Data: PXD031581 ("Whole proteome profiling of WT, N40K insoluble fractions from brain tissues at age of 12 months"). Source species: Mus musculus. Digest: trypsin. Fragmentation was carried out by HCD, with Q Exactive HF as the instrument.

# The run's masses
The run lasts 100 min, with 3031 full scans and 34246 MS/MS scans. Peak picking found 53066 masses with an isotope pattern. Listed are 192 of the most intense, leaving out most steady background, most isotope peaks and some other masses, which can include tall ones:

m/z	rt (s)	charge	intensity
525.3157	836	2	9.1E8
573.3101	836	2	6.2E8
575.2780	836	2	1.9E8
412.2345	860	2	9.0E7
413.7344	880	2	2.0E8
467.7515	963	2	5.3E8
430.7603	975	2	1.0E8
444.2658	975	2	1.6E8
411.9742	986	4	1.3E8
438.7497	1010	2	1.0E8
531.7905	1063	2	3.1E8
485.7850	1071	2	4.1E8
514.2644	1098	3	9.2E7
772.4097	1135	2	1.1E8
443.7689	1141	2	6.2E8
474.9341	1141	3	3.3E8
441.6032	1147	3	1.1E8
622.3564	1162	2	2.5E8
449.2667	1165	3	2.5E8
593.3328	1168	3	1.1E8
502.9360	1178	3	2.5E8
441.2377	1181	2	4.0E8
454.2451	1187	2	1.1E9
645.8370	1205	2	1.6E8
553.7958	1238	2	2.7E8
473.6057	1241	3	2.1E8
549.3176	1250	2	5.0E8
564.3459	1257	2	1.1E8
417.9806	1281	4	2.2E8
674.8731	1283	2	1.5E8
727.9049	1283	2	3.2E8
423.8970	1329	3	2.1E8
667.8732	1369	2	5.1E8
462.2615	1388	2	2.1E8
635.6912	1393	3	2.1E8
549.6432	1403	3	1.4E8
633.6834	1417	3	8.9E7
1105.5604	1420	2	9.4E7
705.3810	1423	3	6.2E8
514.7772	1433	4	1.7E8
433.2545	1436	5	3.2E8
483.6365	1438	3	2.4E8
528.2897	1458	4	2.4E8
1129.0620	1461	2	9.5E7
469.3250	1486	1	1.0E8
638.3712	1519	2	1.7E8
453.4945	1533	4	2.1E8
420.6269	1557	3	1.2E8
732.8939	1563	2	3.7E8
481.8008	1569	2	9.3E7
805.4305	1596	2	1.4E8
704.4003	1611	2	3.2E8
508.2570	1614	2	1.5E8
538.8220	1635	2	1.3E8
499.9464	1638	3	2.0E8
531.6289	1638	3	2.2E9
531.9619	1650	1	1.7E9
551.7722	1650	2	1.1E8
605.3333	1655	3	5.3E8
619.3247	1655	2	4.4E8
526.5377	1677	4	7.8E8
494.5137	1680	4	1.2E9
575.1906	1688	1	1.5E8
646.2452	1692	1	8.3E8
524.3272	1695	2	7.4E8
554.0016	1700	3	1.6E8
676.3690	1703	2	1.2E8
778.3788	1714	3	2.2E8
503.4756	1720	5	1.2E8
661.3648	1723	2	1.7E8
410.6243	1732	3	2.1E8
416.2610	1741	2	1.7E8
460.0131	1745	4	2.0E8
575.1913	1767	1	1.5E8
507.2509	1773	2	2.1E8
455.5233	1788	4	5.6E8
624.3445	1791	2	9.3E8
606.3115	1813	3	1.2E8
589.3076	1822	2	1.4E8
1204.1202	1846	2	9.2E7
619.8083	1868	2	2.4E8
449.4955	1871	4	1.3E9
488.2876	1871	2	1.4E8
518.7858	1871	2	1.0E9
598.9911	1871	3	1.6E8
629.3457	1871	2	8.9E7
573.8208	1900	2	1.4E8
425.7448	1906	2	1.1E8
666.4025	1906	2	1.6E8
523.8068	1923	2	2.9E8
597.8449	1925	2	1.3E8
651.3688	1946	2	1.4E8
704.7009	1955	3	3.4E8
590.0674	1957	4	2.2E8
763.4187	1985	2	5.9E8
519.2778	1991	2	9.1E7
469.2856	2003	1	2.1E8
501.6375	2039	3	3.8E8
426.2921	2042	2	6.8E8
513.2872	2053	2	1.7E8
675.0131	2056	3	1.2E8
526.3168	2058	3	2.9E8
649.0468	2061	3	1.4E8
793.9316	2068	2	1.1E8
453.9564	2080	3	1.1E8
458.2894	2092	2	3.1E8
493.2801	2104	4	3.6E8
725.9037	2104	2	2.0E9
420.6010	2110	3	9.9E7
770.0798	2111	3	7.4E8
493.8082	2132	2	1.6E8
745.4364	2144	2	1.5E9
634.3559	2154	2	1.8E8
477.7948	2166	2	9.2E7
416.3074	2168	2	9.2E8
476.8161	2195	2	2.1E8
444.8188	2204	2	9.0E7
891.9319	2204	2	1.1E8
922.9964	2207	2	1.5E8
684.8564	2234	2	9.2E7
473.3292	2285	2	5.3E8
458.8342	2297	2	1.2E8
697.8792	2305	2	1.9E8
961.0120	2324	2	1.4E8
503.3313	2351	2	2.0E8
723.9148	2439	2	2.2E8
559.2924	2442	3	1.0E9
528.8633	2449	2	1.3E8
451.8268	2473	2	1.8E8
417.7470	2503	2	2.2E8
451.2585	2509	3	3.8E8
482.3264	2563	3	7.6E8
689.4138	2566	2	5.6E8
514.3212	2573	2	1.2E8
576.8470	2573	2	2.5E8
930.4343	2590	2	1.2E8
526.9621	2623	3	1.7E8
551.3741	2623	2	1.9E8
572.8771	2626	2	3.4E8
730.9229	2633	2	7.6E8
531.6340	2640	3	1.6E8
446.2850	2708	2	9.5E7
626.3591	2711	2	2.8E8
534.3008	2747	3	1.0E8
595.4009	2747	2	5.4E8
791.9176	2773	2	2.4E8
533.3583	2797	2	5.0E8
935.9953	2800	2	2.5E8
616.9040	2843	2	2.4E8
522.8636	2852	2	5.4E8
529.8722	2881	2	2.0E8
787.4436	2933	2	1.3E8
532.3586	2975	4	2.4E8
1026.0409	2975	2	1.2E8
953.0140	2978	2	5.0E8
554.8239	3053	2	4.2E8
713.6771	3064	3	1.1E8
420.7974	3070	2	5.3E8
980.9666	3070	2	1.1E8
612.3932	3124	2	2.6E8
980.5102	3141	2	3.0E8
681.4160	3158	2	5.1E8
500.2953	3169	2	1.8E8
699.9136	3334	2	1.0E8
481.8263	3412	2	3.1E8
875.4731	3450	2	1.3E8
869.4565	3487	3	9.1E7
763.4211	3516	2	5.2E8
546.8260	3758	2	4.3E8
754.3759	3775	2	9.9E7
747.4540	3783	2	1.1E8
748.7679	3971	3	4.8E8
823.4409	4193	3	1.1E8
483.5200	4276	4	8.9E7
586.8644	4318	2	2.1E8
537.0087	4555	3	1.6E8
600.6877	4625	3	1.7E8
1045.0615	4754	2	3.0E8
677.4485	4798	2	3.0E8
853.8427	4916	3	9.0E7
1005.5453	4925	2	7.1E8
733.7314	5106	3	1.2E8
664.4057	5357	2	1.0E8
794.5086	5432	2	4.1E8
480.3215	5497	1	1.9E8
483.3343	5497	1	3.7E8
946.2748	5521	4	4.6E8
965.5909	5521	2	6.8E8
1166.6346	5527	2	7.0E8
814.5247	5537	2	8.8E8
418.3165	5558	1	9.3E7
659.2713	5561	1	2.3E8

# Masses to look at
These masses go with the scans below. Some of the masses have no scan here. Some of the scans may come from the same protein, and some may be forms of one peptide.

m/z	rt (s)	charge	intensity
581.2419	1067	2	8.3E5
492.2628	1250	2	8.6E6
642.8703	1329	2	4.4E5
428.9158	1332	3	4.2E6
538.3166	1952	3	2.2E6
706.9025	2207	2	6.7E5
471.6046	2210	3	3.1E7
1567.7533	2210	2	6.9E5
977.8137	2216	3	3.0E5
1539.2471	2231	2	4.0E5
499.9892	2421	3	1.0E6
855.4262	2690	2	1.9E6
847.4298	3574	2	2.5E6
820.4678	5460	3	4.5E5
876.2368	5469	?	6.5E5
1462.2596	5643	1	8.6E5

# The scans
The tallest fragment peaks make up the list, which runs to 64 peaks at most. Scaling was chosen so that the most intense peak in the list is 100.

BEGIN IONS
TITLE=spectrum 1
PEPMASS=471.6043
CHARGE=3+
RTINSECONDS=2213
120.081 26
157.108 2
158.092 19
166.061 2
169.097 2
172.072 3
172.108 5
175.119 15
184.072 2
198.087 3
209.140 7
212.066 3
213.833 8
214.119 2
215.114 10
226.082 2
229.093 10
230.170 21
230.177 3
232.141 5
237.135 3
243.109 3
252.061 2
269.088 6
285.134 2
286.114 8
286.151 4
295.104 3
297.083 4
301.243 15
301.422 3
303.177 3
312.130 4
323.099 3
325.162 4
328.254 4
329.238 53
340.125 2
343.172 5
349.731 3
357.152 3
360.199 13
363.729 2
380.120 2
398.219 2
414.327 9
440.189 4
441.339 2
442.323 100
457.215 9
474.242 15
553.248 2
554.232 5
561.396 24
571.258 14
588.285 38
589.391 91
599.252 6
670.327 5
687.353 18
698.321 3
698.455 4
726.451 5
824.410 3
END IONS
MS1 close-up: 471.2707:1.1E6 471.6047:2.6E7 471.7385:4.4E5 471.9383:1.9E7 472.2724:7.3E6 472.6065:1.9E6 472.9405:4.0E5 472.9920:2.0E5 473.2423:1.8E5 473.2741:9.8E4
Ranked matches:
1. [+229.1629]-VLFHVNNGAGR 0.99
From: Laminin subunit alpha-1 (Lama1, P19137)
Peaks accounted for: y1 at 175.12; y2 at 232.14; y3 at 303.18; y4 at 360.20; y5 at 474.24; y6 at 588.29; y7 at 687.35; y8 at 824.41; b1 at 329.24; b2 at 442.32; b3 at 589.39; b4 at 726.45; b4^2 at 363.73; y1-H2O at 157.11; y1-NH3 at 158.09; y2-NH3 at 215.11; y3-NH3 at 286.15; y4-NH3 at 343.17; y5-NH3 at 457.22; y6-NH3 at 571.26; y7-NH3 at 670.33; a1 at 301.24; a2 at 414.33; a3 at 561.40; a4 at 698.46; int. NG at 172.07; int. HV-CO at 209.14; int. VN at 214.12; int. NN at 229.09; int. HV at 237.14; int. NGA at 243.11; int. FH at 285.13; int. NNG at 286.11; int. NNGA at 357.15; int. LFH at 398.22; imm(F) at 120.08; whole tag at 230.17

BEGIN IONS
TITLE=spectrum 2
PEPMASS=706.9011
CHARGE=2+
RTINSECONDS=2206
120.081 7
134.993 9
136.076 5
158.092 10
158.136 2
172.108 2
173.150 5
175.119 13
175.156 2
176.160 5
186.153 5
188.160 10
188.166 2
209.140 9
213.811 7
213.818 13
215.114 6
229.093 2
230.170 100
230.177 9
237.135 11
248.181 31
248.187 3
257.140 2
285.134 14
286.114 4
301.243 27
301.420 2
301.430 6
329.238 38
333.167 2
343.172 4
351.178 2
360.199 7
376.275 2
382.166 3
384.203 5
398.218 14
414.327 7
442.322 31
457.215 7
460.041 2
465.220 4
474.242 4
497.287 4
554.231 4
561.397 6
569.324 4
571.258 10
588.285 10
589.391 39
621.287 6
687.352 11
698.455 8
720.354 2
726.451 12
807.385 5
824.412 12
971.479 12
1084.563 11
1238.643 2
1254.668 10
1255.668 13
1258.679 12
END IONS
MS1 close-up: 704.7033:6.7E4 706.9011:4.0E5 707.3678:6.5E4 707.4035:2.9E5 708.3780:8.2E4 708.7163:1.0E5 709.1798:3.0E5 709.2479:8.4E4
Same neutral mass as scan 1, at another charge and at about the same time. Recurring here: that scan's b3, b4, y1, y4, y5, y6, y7 and y8.
Ranked matches:
1. [+229.1629]-VLFHVNNGAGR 0.99
From: Laminin subunit alpha-1 (Lama1, P19137)
Peaks accounted for: y1 at 175.12; y4 at 360.20; y5 at 474.24; y6 at 588.29; y7 at 687.35; y8 at 824.41; y9 at 971.48; y10 at 1084.56; b1 at 329.24; b2 at 442.32; b3 at 589.39; b4 at 726.45; y1-NH3 at 158.09; y2-NH3 at 215.11; y4-NH3 at 343.17; y5-NH3 at 457.22; y6-NH3 at 571.26; y8-NH3 at 807.39; a1 at 301.24; a2 at 414.33; a3 at 561.40; a4 at 698.46; int. HV-CO at 209.14; int. NN at 229.09; int. HV at 237.14; int. FH-CO at 257.14; int. FH at 285.13; int. NNG at 286.11; int. HVN at 351.18; int. FHV at 384.20; int. LFH at 398.22; int. HVNN at 465.22; int. LFHV at 497.29; imm(F) at 120.08; whole tag at 230.17

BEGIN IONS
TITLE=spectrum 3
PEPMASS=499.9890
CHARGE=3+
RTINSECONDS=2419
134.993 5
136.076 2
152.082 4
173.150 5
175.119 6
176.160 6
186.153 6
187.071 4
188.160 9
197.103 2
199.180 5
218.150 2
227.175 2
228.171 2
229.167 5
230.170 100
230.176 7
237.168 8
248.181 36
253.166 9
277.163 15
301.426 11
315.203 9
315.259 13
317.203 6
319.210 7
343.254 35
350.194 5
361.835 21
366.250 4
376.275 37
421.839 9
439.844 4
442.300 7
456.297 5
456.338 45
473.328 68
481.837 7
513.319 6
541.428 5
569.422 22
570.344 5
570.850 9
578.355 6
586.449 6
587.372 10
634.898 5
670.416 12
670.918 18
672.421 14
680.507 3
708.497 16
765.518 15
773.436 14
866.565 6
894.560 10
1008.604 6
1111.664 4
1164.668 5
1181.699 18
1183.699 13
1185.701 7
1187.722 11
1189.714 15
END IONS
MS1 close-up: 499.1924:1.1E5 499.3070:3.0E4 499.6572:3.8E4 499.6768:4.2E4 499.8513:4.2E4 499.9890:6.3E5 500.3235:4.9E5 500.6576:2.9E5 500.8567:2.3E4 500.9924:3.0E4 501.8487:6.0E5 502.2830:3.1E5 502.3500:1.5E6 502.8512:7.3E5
Ranked matches:
1. [+229.1629]-ILLRGENPK[+229.1629] 0.99
From: Adipocyte-related X-chromosome expressed sequence 1 (Arxes1, C0HK79)
Peaks accounted for: y1 at 376.28; y2 at 473.33; y2^2 at 237.17; y3 at 587.37; y5 at 773.44; y8^2 at 578.36; b1 at 343.25; b2 at 456.34; b3 at 569.42; b6^2 at 456.30; b7^2 at 513.32; y3-NH3 at 570.34; y4-NH3^2 at 350.19; b4-NH3 at 708.50; b5-NH3 at 765.52; b6-NH3 at 894.56; b7-NH3 at 1008.60; a1 at 315.26; a3 at 541.43; int. GE at 187.07; int. LL-CO at 199.18; int. LL at 227.18; whole tag at 230.17

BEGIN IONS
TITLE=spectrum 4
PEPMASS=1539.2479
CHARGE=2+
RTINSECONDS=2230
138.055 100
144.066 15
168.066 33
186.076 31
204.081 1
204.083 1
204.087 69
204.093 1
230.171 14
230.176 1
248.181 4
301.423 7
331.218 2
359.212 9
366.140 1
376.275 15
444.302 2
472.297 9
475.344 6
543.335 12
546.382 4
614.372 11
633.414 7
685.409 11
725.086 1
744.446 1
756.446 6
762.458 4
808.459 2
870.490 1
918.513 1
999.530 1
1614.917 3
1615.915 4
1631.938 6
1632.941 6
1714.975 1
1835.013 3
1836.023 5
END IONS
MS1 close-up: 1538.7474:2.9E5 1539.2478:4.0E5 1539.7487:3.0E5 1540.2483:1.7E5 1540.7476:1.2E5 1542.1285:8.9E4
Ranked matches:
1. [+229.1629]-ELAAAANESAVK[+229.1629] plus an N-glycan near 1445 Da; its composition is open, taking the precursor as the M+1 isotope peak 0.90
From: Laminin subunit alpha-1 (Lama1, P19137)
Peaks accounted for: y1 at 376.28; y2 at 475.34; y3 at 546.38; y4 at 633.41; y5 at 762.46; b1 at 359.21; b2 at 472.30; b3 at 543.34; b4 at 614.37; b5 at 685.41; b6 at 756.45; b7 at 870.49; b8 at 999.53; y5-H2O at 744.45; a1 at 331.22; a2 at 444.30; oxonium HexNAc fragment at 138.06; oxonium HexNAc fragment at 144.07; oxonium HexNAc-2H2O at 168.07; oxonium HexNAc-H2O at 186.08; oxonium HexNAc at 204.09; oxonium HexHexNAc at 366.14; Y0 at 1631.94; Y1 at 1835.01; whole tag at 230.17; Y0 isotope at 1632.94; Y1 isotope at 1836.02

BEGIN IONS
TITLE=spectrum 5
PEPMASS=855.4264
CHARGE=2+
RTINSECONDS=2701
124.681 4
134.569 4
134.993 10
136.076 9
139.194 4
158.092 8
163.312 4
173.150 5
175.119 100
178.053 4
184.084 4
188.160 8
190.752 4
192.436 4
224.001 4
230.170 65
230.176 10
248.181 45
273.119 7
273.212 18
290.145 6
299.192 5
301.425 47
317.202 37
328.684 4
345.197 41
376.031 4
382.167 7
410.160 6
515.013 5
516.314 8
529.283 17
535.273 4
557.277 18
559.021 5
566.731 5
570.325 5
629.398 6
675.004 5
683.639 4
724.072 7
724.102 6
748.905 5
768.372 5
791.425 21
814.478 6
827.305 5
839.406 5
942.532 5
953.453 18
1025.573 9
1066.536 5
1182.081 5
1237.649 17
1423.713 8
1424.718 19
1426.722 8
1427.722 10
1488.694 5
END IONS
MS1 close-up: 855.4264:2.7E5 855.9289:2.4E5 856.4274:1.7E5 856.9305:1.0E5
Ranked matches:
1. [+229.1629]-DM[+15.9949]EM[+15.9949]QANLLLDR 0.99
From: Laminin subunit alpha-1 (Lama1, P19137)
Peaks accounted for: y1 at 175.12; y2 at 290.15; y4 at 516.31; y5 at 629.40; y7 at 814.48; y8 at 942.53; b1 at 345.20; y1-NH3 at 158.09; y2-NH3 at 273.12; y9-CH4SO at 1025.57; b3-CH4SO at 557.28; a1 at 317.20; whole tag at 230.17

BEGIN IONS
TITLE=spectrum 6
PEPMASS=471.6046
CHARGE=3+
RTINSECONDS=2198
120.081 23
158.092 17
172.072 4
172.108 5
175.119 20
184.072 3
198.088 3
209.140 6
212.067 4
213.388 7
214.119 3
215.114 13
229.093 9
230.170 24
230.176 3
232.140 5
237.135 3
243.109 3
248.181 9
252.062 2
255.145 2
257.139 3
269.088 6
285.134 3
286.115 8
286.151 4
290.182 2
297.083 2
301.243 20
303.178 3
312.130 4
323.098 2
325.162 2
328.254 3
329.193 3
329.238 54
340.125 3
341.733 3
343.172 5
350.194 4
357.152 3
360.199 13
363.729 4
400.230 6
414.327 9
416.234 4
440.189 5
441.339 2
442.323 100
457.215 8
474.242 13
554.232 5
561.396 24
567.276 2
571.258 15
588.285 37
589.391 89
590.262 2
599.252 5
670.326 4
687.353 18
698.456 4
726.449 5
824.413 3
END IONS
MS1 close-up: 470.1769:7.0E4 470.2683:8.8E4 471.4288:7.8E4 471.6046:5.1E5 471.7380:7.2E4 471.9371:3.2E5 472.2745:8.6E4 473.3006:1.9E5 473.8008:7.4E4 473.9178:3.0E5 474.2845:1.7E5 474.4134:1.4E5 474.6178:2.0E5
The same precursor as scan 1 and at about the same time. Shared peaks include that scan's y1, y2, y3, y4, y5, y6, y7 and y8.
Ranked matches:
1. [+229.1629]-VLFHVNNGAGR 0.99
From: Laminin subunit alpha-1 (Lama1, P19137)
Peaks accounted for: y1 at 175.12; y2 at 232.14; y3 at 303.18; y4 at 360.20; y5 at 474.24; y6 at 588.29; y7 at 687.35; y8 at 824.41; b1 at 329.24; b2 at 442.32; b3 at 589.39; b4 at 726.45; b4^2 at 363.73; y1-NH3 at 158.09; y2-NH3 at 215.11; y3-NH3 at 286.15; y4-NH3 at 343.17; y5-NH3 at 457.22; y6-NH3 at 571.26; y7-NH3 at 670.33; a1 at 301.24; a2 at 414.33; a3 at 561.40; a4 at 698.46; int. NG at 172.07; int. HV-CO at 209.14; int. VN at 214.12; int. NN at 229.09; int. HV at 237.14; int. NGA at 243.11; int. FH-CO at 257.14; int. FH at 285.13; int. NNG at 286.12; int. NNGA at 357.15; imm(F) at 120.08; whole tag at 230.17

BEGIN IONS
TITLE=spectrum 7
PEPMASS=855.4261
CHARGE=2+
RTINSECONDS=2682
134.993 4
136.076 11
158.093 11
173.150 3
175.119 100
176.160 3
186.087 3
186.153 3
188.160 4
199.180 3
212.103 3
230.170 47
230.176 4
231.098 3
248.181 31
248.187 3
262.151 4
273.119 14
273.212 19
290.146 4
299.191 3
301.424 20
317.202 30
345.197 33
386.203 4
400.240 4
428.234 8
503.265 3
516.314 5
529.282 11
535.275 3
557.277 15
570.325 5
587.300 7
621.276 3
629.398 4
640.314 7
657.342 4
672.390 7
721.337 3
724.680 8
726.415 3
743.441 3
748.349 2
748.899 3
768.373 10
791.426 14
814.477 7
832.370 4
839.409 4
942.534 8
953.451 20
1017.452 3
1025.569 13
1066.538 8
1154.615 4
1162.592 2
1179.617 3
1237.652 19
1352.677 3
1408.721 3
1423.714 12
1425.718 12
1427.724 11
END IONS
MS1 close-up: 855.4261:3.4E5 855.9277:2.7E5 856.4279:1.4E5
Same precursor as scan 5 and at about the same time. Shared peaks include scan 5's b1, y1, y2, y4, y5, y7 and y8.
Ranked matches:
1. [+229.1629]-DM[+15.9949]EM[+15.9949]QANLLLDR 0.99
From: Laminin subunit alpha-1 (Lama1, P19137)
Peaks accounted for: y1 at 175.12; y2 at 290.15; y4 at 516.31; y5 at 629.40; y6 at 743.44; y7 at 814.48; y8 at 942.53; b1 at 345.20; b3 at 621.28; y1-NH3 at 158.09; y2-NH3 at 273.12; y3-NH3 at 386.20; y6-NH3 at 726.42; y9-CH4SO at 1025.57; y10-CH4SO at 1154.62; b2-CH4SO at 428.23; b3-CH4SO at 557.28; b5-CH4SO at 832.37; b7-CH4SO at 1017.45; a1 at 317.20; whole tag at 230.17

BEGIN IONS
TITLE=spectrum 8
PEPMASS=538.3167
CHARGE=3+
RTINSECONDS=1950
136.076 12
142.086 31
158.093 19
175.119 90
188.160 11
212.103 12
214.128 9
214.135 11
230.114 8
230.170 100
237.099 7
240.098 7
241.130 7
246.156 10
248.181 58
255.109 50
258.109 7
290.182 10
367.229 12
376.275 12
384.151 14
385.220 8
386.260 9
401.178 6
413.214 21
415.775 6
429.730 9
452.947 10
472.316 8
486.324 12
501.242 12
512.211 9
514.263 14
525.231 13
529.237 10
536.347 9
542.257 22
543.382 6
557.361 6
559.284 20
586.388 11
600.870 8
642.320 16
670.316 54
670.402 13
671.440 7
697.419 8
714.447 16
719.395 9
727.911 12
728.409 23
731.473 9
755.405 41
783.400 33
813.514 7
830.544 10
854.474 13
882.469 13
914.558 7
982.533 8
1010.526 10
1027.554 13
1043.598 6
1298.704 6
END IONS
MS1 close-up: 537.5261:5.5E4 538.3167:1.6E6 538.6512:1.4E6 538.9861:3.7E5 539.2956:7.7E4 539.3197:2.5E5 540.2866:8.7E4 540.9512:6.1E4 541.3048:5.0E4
Ranked matches:
1. [+42.0106]-VDREQLVQK[+229.1629]AR 0.99
From: 14-3-3 protein gamma (Ywhag, P61982)
Peaks accounted for: y1 at 175.12; y2 at 246.16; y4 at 731.47; y5 at 830.54; y5^2 at 415.78; y6^2 at 472.32; y7^2 at 536.35; y8^2 at 600.87; y9^3 at 452.95; b1 at 142.09; b3 at 413.21; b4 at 542.26; b5 at 670.32; b6 at 783.40; b7 at 882.47; b8 at 1010.53; y1-NH3 at 158.09; y3-NH3 at 586.39; y4-NH3 at 714.45; y5-NH3 at 813.51; y9-NH3^2 at 670.40; b4-NH3 at 525.23; a3 at 385.22; a4 at 514.26; a5 at 642.32; a6 at 755.41; a7 at 854.47; a8 at 982.53; int. EQ-CO at 230.11; int. EQ-H2O at 240.10; int. EQ at 258.11; int. DRE at 401.18; int. QK[+229.1629] at 486.32; int. DREQ at 529.24; int. QK[+229.1629]A at 557.36; whole tag at 230.17

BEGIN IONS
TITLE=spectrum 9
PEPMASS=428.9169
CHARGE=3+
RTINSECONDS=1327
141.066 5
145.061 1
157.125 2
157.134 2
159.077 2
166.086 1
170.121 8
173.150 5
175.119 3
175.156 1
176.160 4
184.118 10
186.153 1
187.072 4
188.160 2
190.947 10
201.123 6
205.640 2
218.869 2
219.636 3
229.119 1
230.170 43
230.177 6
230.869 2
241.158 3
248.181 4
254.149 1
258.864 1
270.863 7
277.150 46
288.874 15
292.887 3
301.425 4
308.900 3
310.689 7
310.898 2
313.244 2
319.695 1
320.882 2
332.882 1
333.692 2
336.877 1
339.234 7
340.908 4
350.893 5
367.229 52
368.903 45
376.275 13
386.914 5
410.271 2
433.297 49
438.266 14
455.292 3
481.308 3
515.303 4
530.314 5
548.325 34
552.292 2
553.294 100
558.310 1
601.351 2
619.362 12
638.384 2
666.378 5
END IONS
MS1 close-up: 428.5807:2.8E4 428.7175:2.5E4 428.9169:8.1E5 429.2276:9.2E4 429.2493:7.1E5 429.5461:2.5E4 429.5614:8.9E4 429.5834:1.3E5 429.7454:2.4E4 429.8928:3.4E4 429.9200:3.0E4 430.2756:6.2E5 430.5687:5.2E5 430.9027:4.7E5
Ranked matches:
1. [+229.1629]-HADLAN[+0.9840]GK[+229.1629] 0.99
From: Laminin subunit alpha-1 (Lama1, P19137)
Peaks accounted for: y1 at 376.28; y2 at 433.30; y3 at 548.33; y4 at 619.36; b1 at 367.23; b1^2 at 184.12; b2 at 438.27; b2^2 at 219.64; b3 at 553.29; b3^2 at 277.15; b4 at 666.38; b4^2 at 333.69; y3-H2O at 530.31; y4-H2O at 601.35; a1 at 339.23; a2 at 410.27; a4 at 638.38; int. AD-CO at 159.08; int. AD at 187.07; int. DL-CO at 201.12; int. DL at 229.12; whole tag at 230.17

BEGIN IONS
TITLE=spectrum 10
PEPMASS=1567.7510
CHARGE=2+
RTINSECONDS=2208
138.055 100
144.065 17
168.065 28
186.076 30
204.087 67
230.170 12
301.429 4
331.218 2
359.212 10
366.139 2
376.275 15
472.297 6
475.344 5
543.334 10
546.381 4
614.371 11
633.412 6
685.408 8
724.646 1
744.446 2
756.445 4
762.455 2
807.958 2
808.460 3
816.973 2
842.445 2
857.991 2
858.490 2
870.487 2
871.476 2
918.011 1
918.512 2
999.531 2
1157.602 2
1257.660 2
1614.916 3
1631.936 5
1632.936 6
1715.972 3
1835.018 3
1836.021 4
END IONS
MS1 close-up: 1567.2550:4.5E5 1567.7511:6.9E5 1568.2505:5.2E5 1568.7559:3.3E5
Ranked matches:
1. [+229.1629]-ELAAAAN[+1501.5553]ESAVK[+229.1629] with an M+1 precursor 0.90
From: Laminin subunit alpha-1 (Lama1, P19137)
Peaks accounted for: y1 at 376.28; y2 at 475.34; y3 at 546.38; y4 at 633.41; y5 at 762.46; b1 at 359.21; b2 at 472.30; b3 at 543.33; b4 at 614.37; b5 at 685.41; b6 at 756.45; b7 at 870.49; b8 at 999.53; b10 at 1157.60; y5-H2O at 744.45; y6-H2O at 858.49; a1 at 331.22; oxonium HexNAc fragment at 138.06; oxonium HexNAc fragment at 144.07; oxonium HexNAc-2H2O at 168.07; oxonium HexNAc-H2O at 186.08; oxonium HexNAc at 204.09; oxonium HexHexNAc at 366.14; Y1^2 at 918.01; Y0 at 1631.94; Y1 at 1835.02; whole tag at 230.17; Y1^2 isotope at 918.51; Y0 isotope at 1632.94; Y1 isotope at 1836.02

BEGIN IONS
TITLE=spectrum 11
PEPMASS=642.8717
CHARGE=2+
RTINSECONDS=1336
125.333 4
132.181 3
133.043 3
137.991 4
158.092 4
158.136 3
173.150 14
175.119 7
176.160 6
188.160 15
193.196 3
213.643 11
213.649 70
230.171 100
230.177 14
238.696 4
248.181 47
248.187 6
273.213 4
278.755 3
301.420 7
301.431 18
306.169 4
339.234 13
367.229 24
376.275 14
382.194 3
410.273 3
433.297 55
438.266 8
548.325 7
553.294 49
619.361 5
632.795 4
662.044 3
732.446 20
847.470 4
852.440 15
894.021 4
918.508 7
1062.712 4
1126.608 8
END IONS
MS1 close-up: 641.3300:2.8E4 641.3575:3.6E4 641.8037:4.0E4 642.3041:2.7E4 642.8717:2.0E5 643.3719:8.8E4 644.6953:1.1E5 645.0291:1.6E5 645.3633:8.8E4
The same neutral mass as scan 9, in a different charge state and at about the same time. Recurring here: that scan's b1, b2, b3, y1, y2, y3 and y4.
Ranked matches:
1. [+229.1629]-HADLAN[+0.9840]GK[+229.1629] 0.99
From: Laminin subunit alpha-1 (Lama1, P19137)
Peaks accounted for: y1 at 376.28; y2 at 433.30; y3 at 548.33; y4 at 619.36; y5 at 732.45; y6 at 847.47; y7 at 918.51; b1 at 367.23; b2 at 438.27; b3 at 553.29; b6 at 852.44; a1 at 339.23; a2 at 410.27; whole tag at 230.17

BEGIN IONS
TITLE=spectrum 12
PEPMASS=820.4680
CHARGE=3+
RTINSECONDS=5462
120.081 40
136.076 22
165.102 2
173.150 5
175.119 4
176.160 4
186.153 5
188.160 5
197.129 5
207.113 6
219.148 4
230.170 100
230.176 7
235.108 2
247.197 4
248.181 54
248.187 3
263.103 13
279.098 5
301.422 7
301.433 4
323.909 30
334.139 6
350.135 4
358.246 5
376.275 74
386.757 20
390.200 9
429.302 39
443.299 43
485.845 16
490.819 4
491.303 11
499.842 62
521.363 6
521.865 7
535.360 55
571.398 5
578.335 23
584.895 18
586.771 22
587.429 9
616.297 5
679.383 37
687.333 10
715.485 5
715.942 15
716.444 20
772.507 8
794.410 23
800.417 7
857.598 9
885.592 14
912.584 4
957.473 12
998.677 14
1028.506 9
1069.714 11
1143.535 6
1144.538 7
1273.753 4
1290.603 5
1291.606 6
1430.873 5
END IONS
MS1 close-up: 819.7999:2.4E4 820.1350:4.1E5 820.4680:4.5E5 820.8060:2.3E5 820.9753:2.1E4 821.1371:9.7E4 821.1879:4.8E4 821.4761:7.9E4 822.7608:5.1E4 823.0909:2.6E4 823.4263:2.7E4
Ranked matches:
1. [+229.1629]-K[+229.1629]QGLLAVFDAYDTSDK[+229.1629] with an M+1 precursor 0.99
From: Laminin subunit alpha-1 (Lama1, P19137)
Peaks accounted for: y1 at 376.28; y2 at 491.30; y3 at 578.34; y4 at 679.38; y5 at 794.41; y6 at 957.47; y7 at 1028.51; y8 at 1143.54; y9 at 1290.60; b1 at 587.43; b2 at 715.49; b2^2 at 358.25; b3 at 772.51; b3^2 at 386.76; b4 at 885.59; b4^2 at 443.30; b5 at 998.68; b5^2 at 499.84; b6 at 1069.71; b6^2 at 535.36; b7^2 at 584.90; b9 at 1430.87; b9^2 at 715.94; a4 at 857.60; int. AY-CO at 207.11; int. AY at 235.11; int. FD at 263.10; int. YD at 279.10; int. FDA at 334.14; int. DAY at 350.14; imm(F) at 120.08; imm(Y) at 136.08; whole tag at 230.17; b9^2 isotope at 716.44; y8 isotope at 1144.54; y9 isotope at 1291.61

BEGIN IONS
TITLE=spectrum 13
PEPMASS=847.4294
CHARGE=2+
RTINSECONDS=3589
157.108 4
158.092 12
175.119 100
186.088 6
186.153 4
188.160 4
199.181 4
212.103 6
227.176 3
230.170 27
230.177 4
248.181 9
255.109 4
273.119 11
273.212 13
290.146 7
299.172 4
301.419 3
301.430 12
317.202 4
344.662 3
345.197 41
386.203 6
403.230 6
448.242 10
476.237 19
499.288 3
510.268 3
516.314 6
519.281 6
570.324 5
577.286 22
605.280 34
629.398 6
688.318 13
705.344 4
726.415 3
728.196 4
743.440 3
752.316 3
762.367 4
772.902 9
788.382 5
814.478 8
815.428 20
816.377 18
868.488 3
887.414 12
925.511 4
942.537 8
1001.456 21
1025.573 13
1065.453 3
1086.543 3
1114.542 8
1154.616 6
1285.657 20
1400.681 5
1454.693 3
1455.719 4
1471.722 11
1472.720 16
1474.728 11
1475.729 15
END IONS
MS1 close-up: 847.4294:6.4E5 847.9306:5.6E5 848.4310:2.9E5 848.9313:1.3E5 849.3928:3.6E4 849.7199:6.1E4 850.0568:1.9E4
Against scan 7, the neutral mass is about 15.99 Da lighter. Recurring here: that scan's b1, y1, y2, y4, y5, y6, y7 and y8. Shifted by that mass: that scan's b3 to 605.28.
Ranked matches:
1. [+229.1629]-DMEM[+15.9949]QANLLLDR 0.99
From: Laminin subunit alpha-1 (Lama1, P19137)
Peaks accounted for: y1 at 175.12; y2 at 290.15; y3 at 403.23; y4 at 516.31; y5 at 629.40; y6 at 743.44; y7 at 814.48; y8 at 942.54; b1 at 345.20; b2 at 476.24; b3 at 605.28; b4 at 752.32; b7 at 1065.45; y1-H2O at 157.11; y1-NH3 at 158.09; y2-NH3 at 273.12; y3-NH3 at 386.20; y4-NH3 at 499.29; y6-NH3 at 726.42; y8-NH3 at 925.51; y9-CH4SO at 1025.57; y10-CH4SO at 1154.62; y11-CH4SO at 1285.66; b4-CH4SO at 688.32; b5-CH4SO at 816.38; b6-CH4SO at 887.41; b7-CH4SO at 1001.46; b8-CH4SO at 1114.54; a1 at 317.20; a2 at 448.24; a3 at 577.29; precursor-CH4SO^2 at 815.43; int. AN at 186.09; int. LL-CO at 199.18; int. LL at 227.18; int. ANL at 299.17; whole tag at 230.17

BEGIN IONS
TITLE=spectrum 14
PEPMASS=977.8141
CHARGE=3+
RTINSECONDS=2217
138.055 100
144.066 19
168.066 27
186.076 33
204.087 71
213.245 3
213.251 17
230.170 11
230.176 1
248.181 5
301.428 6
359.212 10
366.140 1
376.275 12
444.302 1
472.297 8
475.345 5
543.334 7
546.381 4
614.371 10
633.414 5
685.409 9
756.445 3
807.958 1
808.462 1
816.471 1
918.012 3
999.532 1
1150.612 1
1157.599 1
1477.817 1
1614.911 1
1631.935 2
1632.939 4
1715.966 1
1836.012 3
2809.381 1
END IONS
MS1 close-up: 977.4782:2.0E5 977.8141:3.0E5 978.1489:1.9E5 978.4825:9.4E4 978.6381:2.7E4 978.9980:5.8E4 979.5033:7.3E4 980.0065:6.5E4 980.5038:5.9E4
Ranked matches:
1. [+229.1629]-ELAAAAN[+1298.4760]ESAVK[+229.1629] with an M+1 precursor 0.90
From: Laminin subunit alpha-1 (Lama1, P19137)
Peaks accounted for: y1 at 376.28; y2 at 475.35; y3 at 546.38; y4 at 633.41; b1 at 359.21; b2 at 472.30; b3 at 543.33; b4 at 614.37; b5 at 685.41; b6 at 756.45; b8 at 999.53; b10 at 1157.60; a2 at 444.30; oxonium HexNAc fragment at 138.06; oxonium HexNAc fragment at 144.07; oxonium HexNAc-2H2O at 168.07; oxonium HexNAc-H2O at 186.08; oxonium HexNAc at 204.09; oxonium HexHexNAc at 366.14; Y0^2 at 816.47; Y1^2 at 918.01; Y0 at 1631.94; whole tag at 230.17; Y0 isotope at 1632.94

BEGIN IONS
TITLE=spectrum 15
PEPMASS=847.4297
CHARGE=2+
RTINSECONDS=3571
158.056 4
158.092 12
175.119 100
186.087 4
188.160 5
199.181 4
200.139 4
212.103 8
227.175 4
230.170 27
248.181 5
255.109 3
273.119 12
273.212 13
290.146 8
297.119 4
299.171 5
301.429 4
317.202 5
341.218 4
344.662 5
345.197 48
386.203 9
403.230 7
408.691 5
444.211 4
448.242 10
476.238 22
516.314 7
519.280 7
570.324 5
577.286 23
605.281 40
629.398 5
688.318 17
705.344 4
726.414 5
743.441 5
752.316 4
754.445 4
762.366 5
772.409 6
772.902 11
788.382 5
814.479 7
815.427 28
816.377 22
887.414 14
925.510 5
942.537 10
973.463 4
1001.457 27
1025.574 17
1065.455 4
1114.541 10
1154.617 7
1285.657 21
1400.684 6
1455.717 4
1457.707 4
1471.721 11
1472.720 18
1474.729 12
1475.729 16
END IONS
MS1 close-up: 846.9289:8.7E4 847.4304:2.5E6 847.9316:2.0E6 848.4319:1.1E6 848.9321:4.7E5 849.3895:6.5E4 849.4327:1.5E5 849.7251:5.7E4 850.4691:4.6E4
Same precursor as scan 13 and at about the same time. Recurring here: scan 13's y1, y2, y3, y4, y5, y6, y7 and y8.
Ranked matches:
1. [+229.1629]-DMEM[+15.9949]QANLLLDR 0.99
From: Laminin subunit alpha-1 (Lama1, P19137)
Peaks accounted for: y1 at 175.12; y2 at 290.15; y3 at 403.23; y4 at 516.31; y5 at 629.40; y6 at 743.44; y7 at 814.48; y8 at 942.54; b1 at 345.20; b2 at 476.24; b3 at 605.28; b4 at 752.32; b7 at 1065.46; y1-NH3 at 158.09; y2-NH3 at 273.12; y3-NH3 at 386.20; y6-NH3 at 726.41; y8-NH3 at 925.51; y9-CH4SO at 1025.57; y10-CH4SO at 1154.62; y11-CH4SO at 1285.66; b4-CH4SO at 688.32; b5-CH4SO at 816.38; b6-CH4SO at 887.41; b7-CH4SO at 1001.46; b8-CH4SO at 1114.54; a1 at 317.20; a2 at 448.24; a3 at 577.29; precursor-CH4SO^2 at 815.43; int. AN at 186.09; int. LL-CO at 199.18; int. LL at 227.18; int. ANL at 299.17; int. NLL at 341.22; whole tag at 230.17

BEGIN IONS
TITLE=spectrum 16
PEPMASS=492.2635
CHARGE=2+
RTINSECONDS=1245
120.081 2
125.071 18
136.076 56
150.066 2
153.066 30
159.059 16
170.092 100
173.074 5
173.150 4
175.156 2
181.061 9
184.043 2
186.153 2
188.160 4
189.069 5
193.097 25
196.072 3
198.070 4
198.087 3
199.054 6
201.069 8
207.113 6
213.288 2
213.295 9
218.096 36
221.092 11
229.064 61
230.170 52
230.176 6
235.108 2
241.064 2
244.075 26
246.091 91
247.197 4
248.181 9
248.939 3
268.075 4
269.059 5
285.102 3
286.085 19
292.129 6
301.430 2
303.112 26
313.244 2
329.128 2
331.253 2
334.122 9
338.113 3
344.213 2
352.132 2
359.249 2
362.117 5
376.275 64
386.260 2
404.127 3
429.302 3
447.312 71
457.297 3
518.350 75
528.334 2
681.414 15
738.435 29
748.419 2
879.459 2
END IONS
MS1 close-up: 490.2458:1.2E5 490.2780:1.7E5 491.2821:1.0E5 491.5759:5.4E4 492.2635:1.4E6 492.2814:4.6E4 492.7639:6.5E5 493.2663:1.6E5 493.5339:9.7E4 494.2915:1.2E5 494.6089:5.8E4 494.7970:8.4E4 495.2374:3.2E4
Ranked matches: no confident match

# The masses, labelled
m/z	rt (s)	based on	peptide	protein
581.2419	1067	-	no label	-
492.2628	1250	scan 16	no label	-
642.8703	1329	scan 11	[+229.1629]-HADLAN[+0.9840]GK[+229.1629]	Lama1
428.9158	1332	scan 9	[+229.1629]-HADLAN[+0.9840]GK[+229.1629]	Lama1
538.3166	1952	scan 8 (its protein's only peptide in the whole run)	[+42.0106]-VDREQLVQK[+229.1629]AR	Ywhag (rests on one peptide)
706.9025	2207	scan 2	[+229.1629]-VLFHVNNGAGR	Lama1
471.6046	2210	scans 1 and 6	[+229.1629]-VLFHVNNGAGR	Lama1
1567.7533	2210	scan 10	[+229.1629]-ELAAAAN[+1501.5553]ESAVK[+229.1629] with an M+1 precursor	Lama1
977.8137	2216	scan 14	[+229.1629]-ELAAAAN[+1298.4760]ESAVK[+229.1629] with an M+1 precursor	Lama1
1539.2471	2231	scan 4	[+229.1629]-ELAAAANESAVK[+229.1629] plus an N-glycan near 1445 Da; its composition is open, taking the precursor as the M+1 isotope peak	Lama1
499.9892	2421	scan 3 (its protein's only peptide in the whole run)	[+229.1629]-ILLRGENPK[+229.1629]	Arxes1 (rests on one peptide)
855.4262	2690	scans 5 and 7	[+229.1629]-DM[+15.9949]EM[+15.9949]QANLLLDR	Lama1
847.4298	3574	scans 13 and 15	[+229.1629]-DMEM[+15.9949]QANLLLDR	Lama1
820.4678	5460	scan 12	[+229.1629]-K[+229.1629]QGLLAVFDAYDTSDK[+229.1629] with an M+1 precursor	Lama1
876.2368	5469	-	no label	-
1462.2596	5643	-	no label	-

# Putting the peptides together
- Scans 1, 2, 4, 5, 6, 7, 9, 10, 11, 12, 13, 14 and 15: 5 peptides of Laminin subunit alpha-1 (Lama1, P19137). These scans cover residues 422-429, 2020-2031, 2080-2091, 2404-2419 and 2957-2967 of its 3083 residues.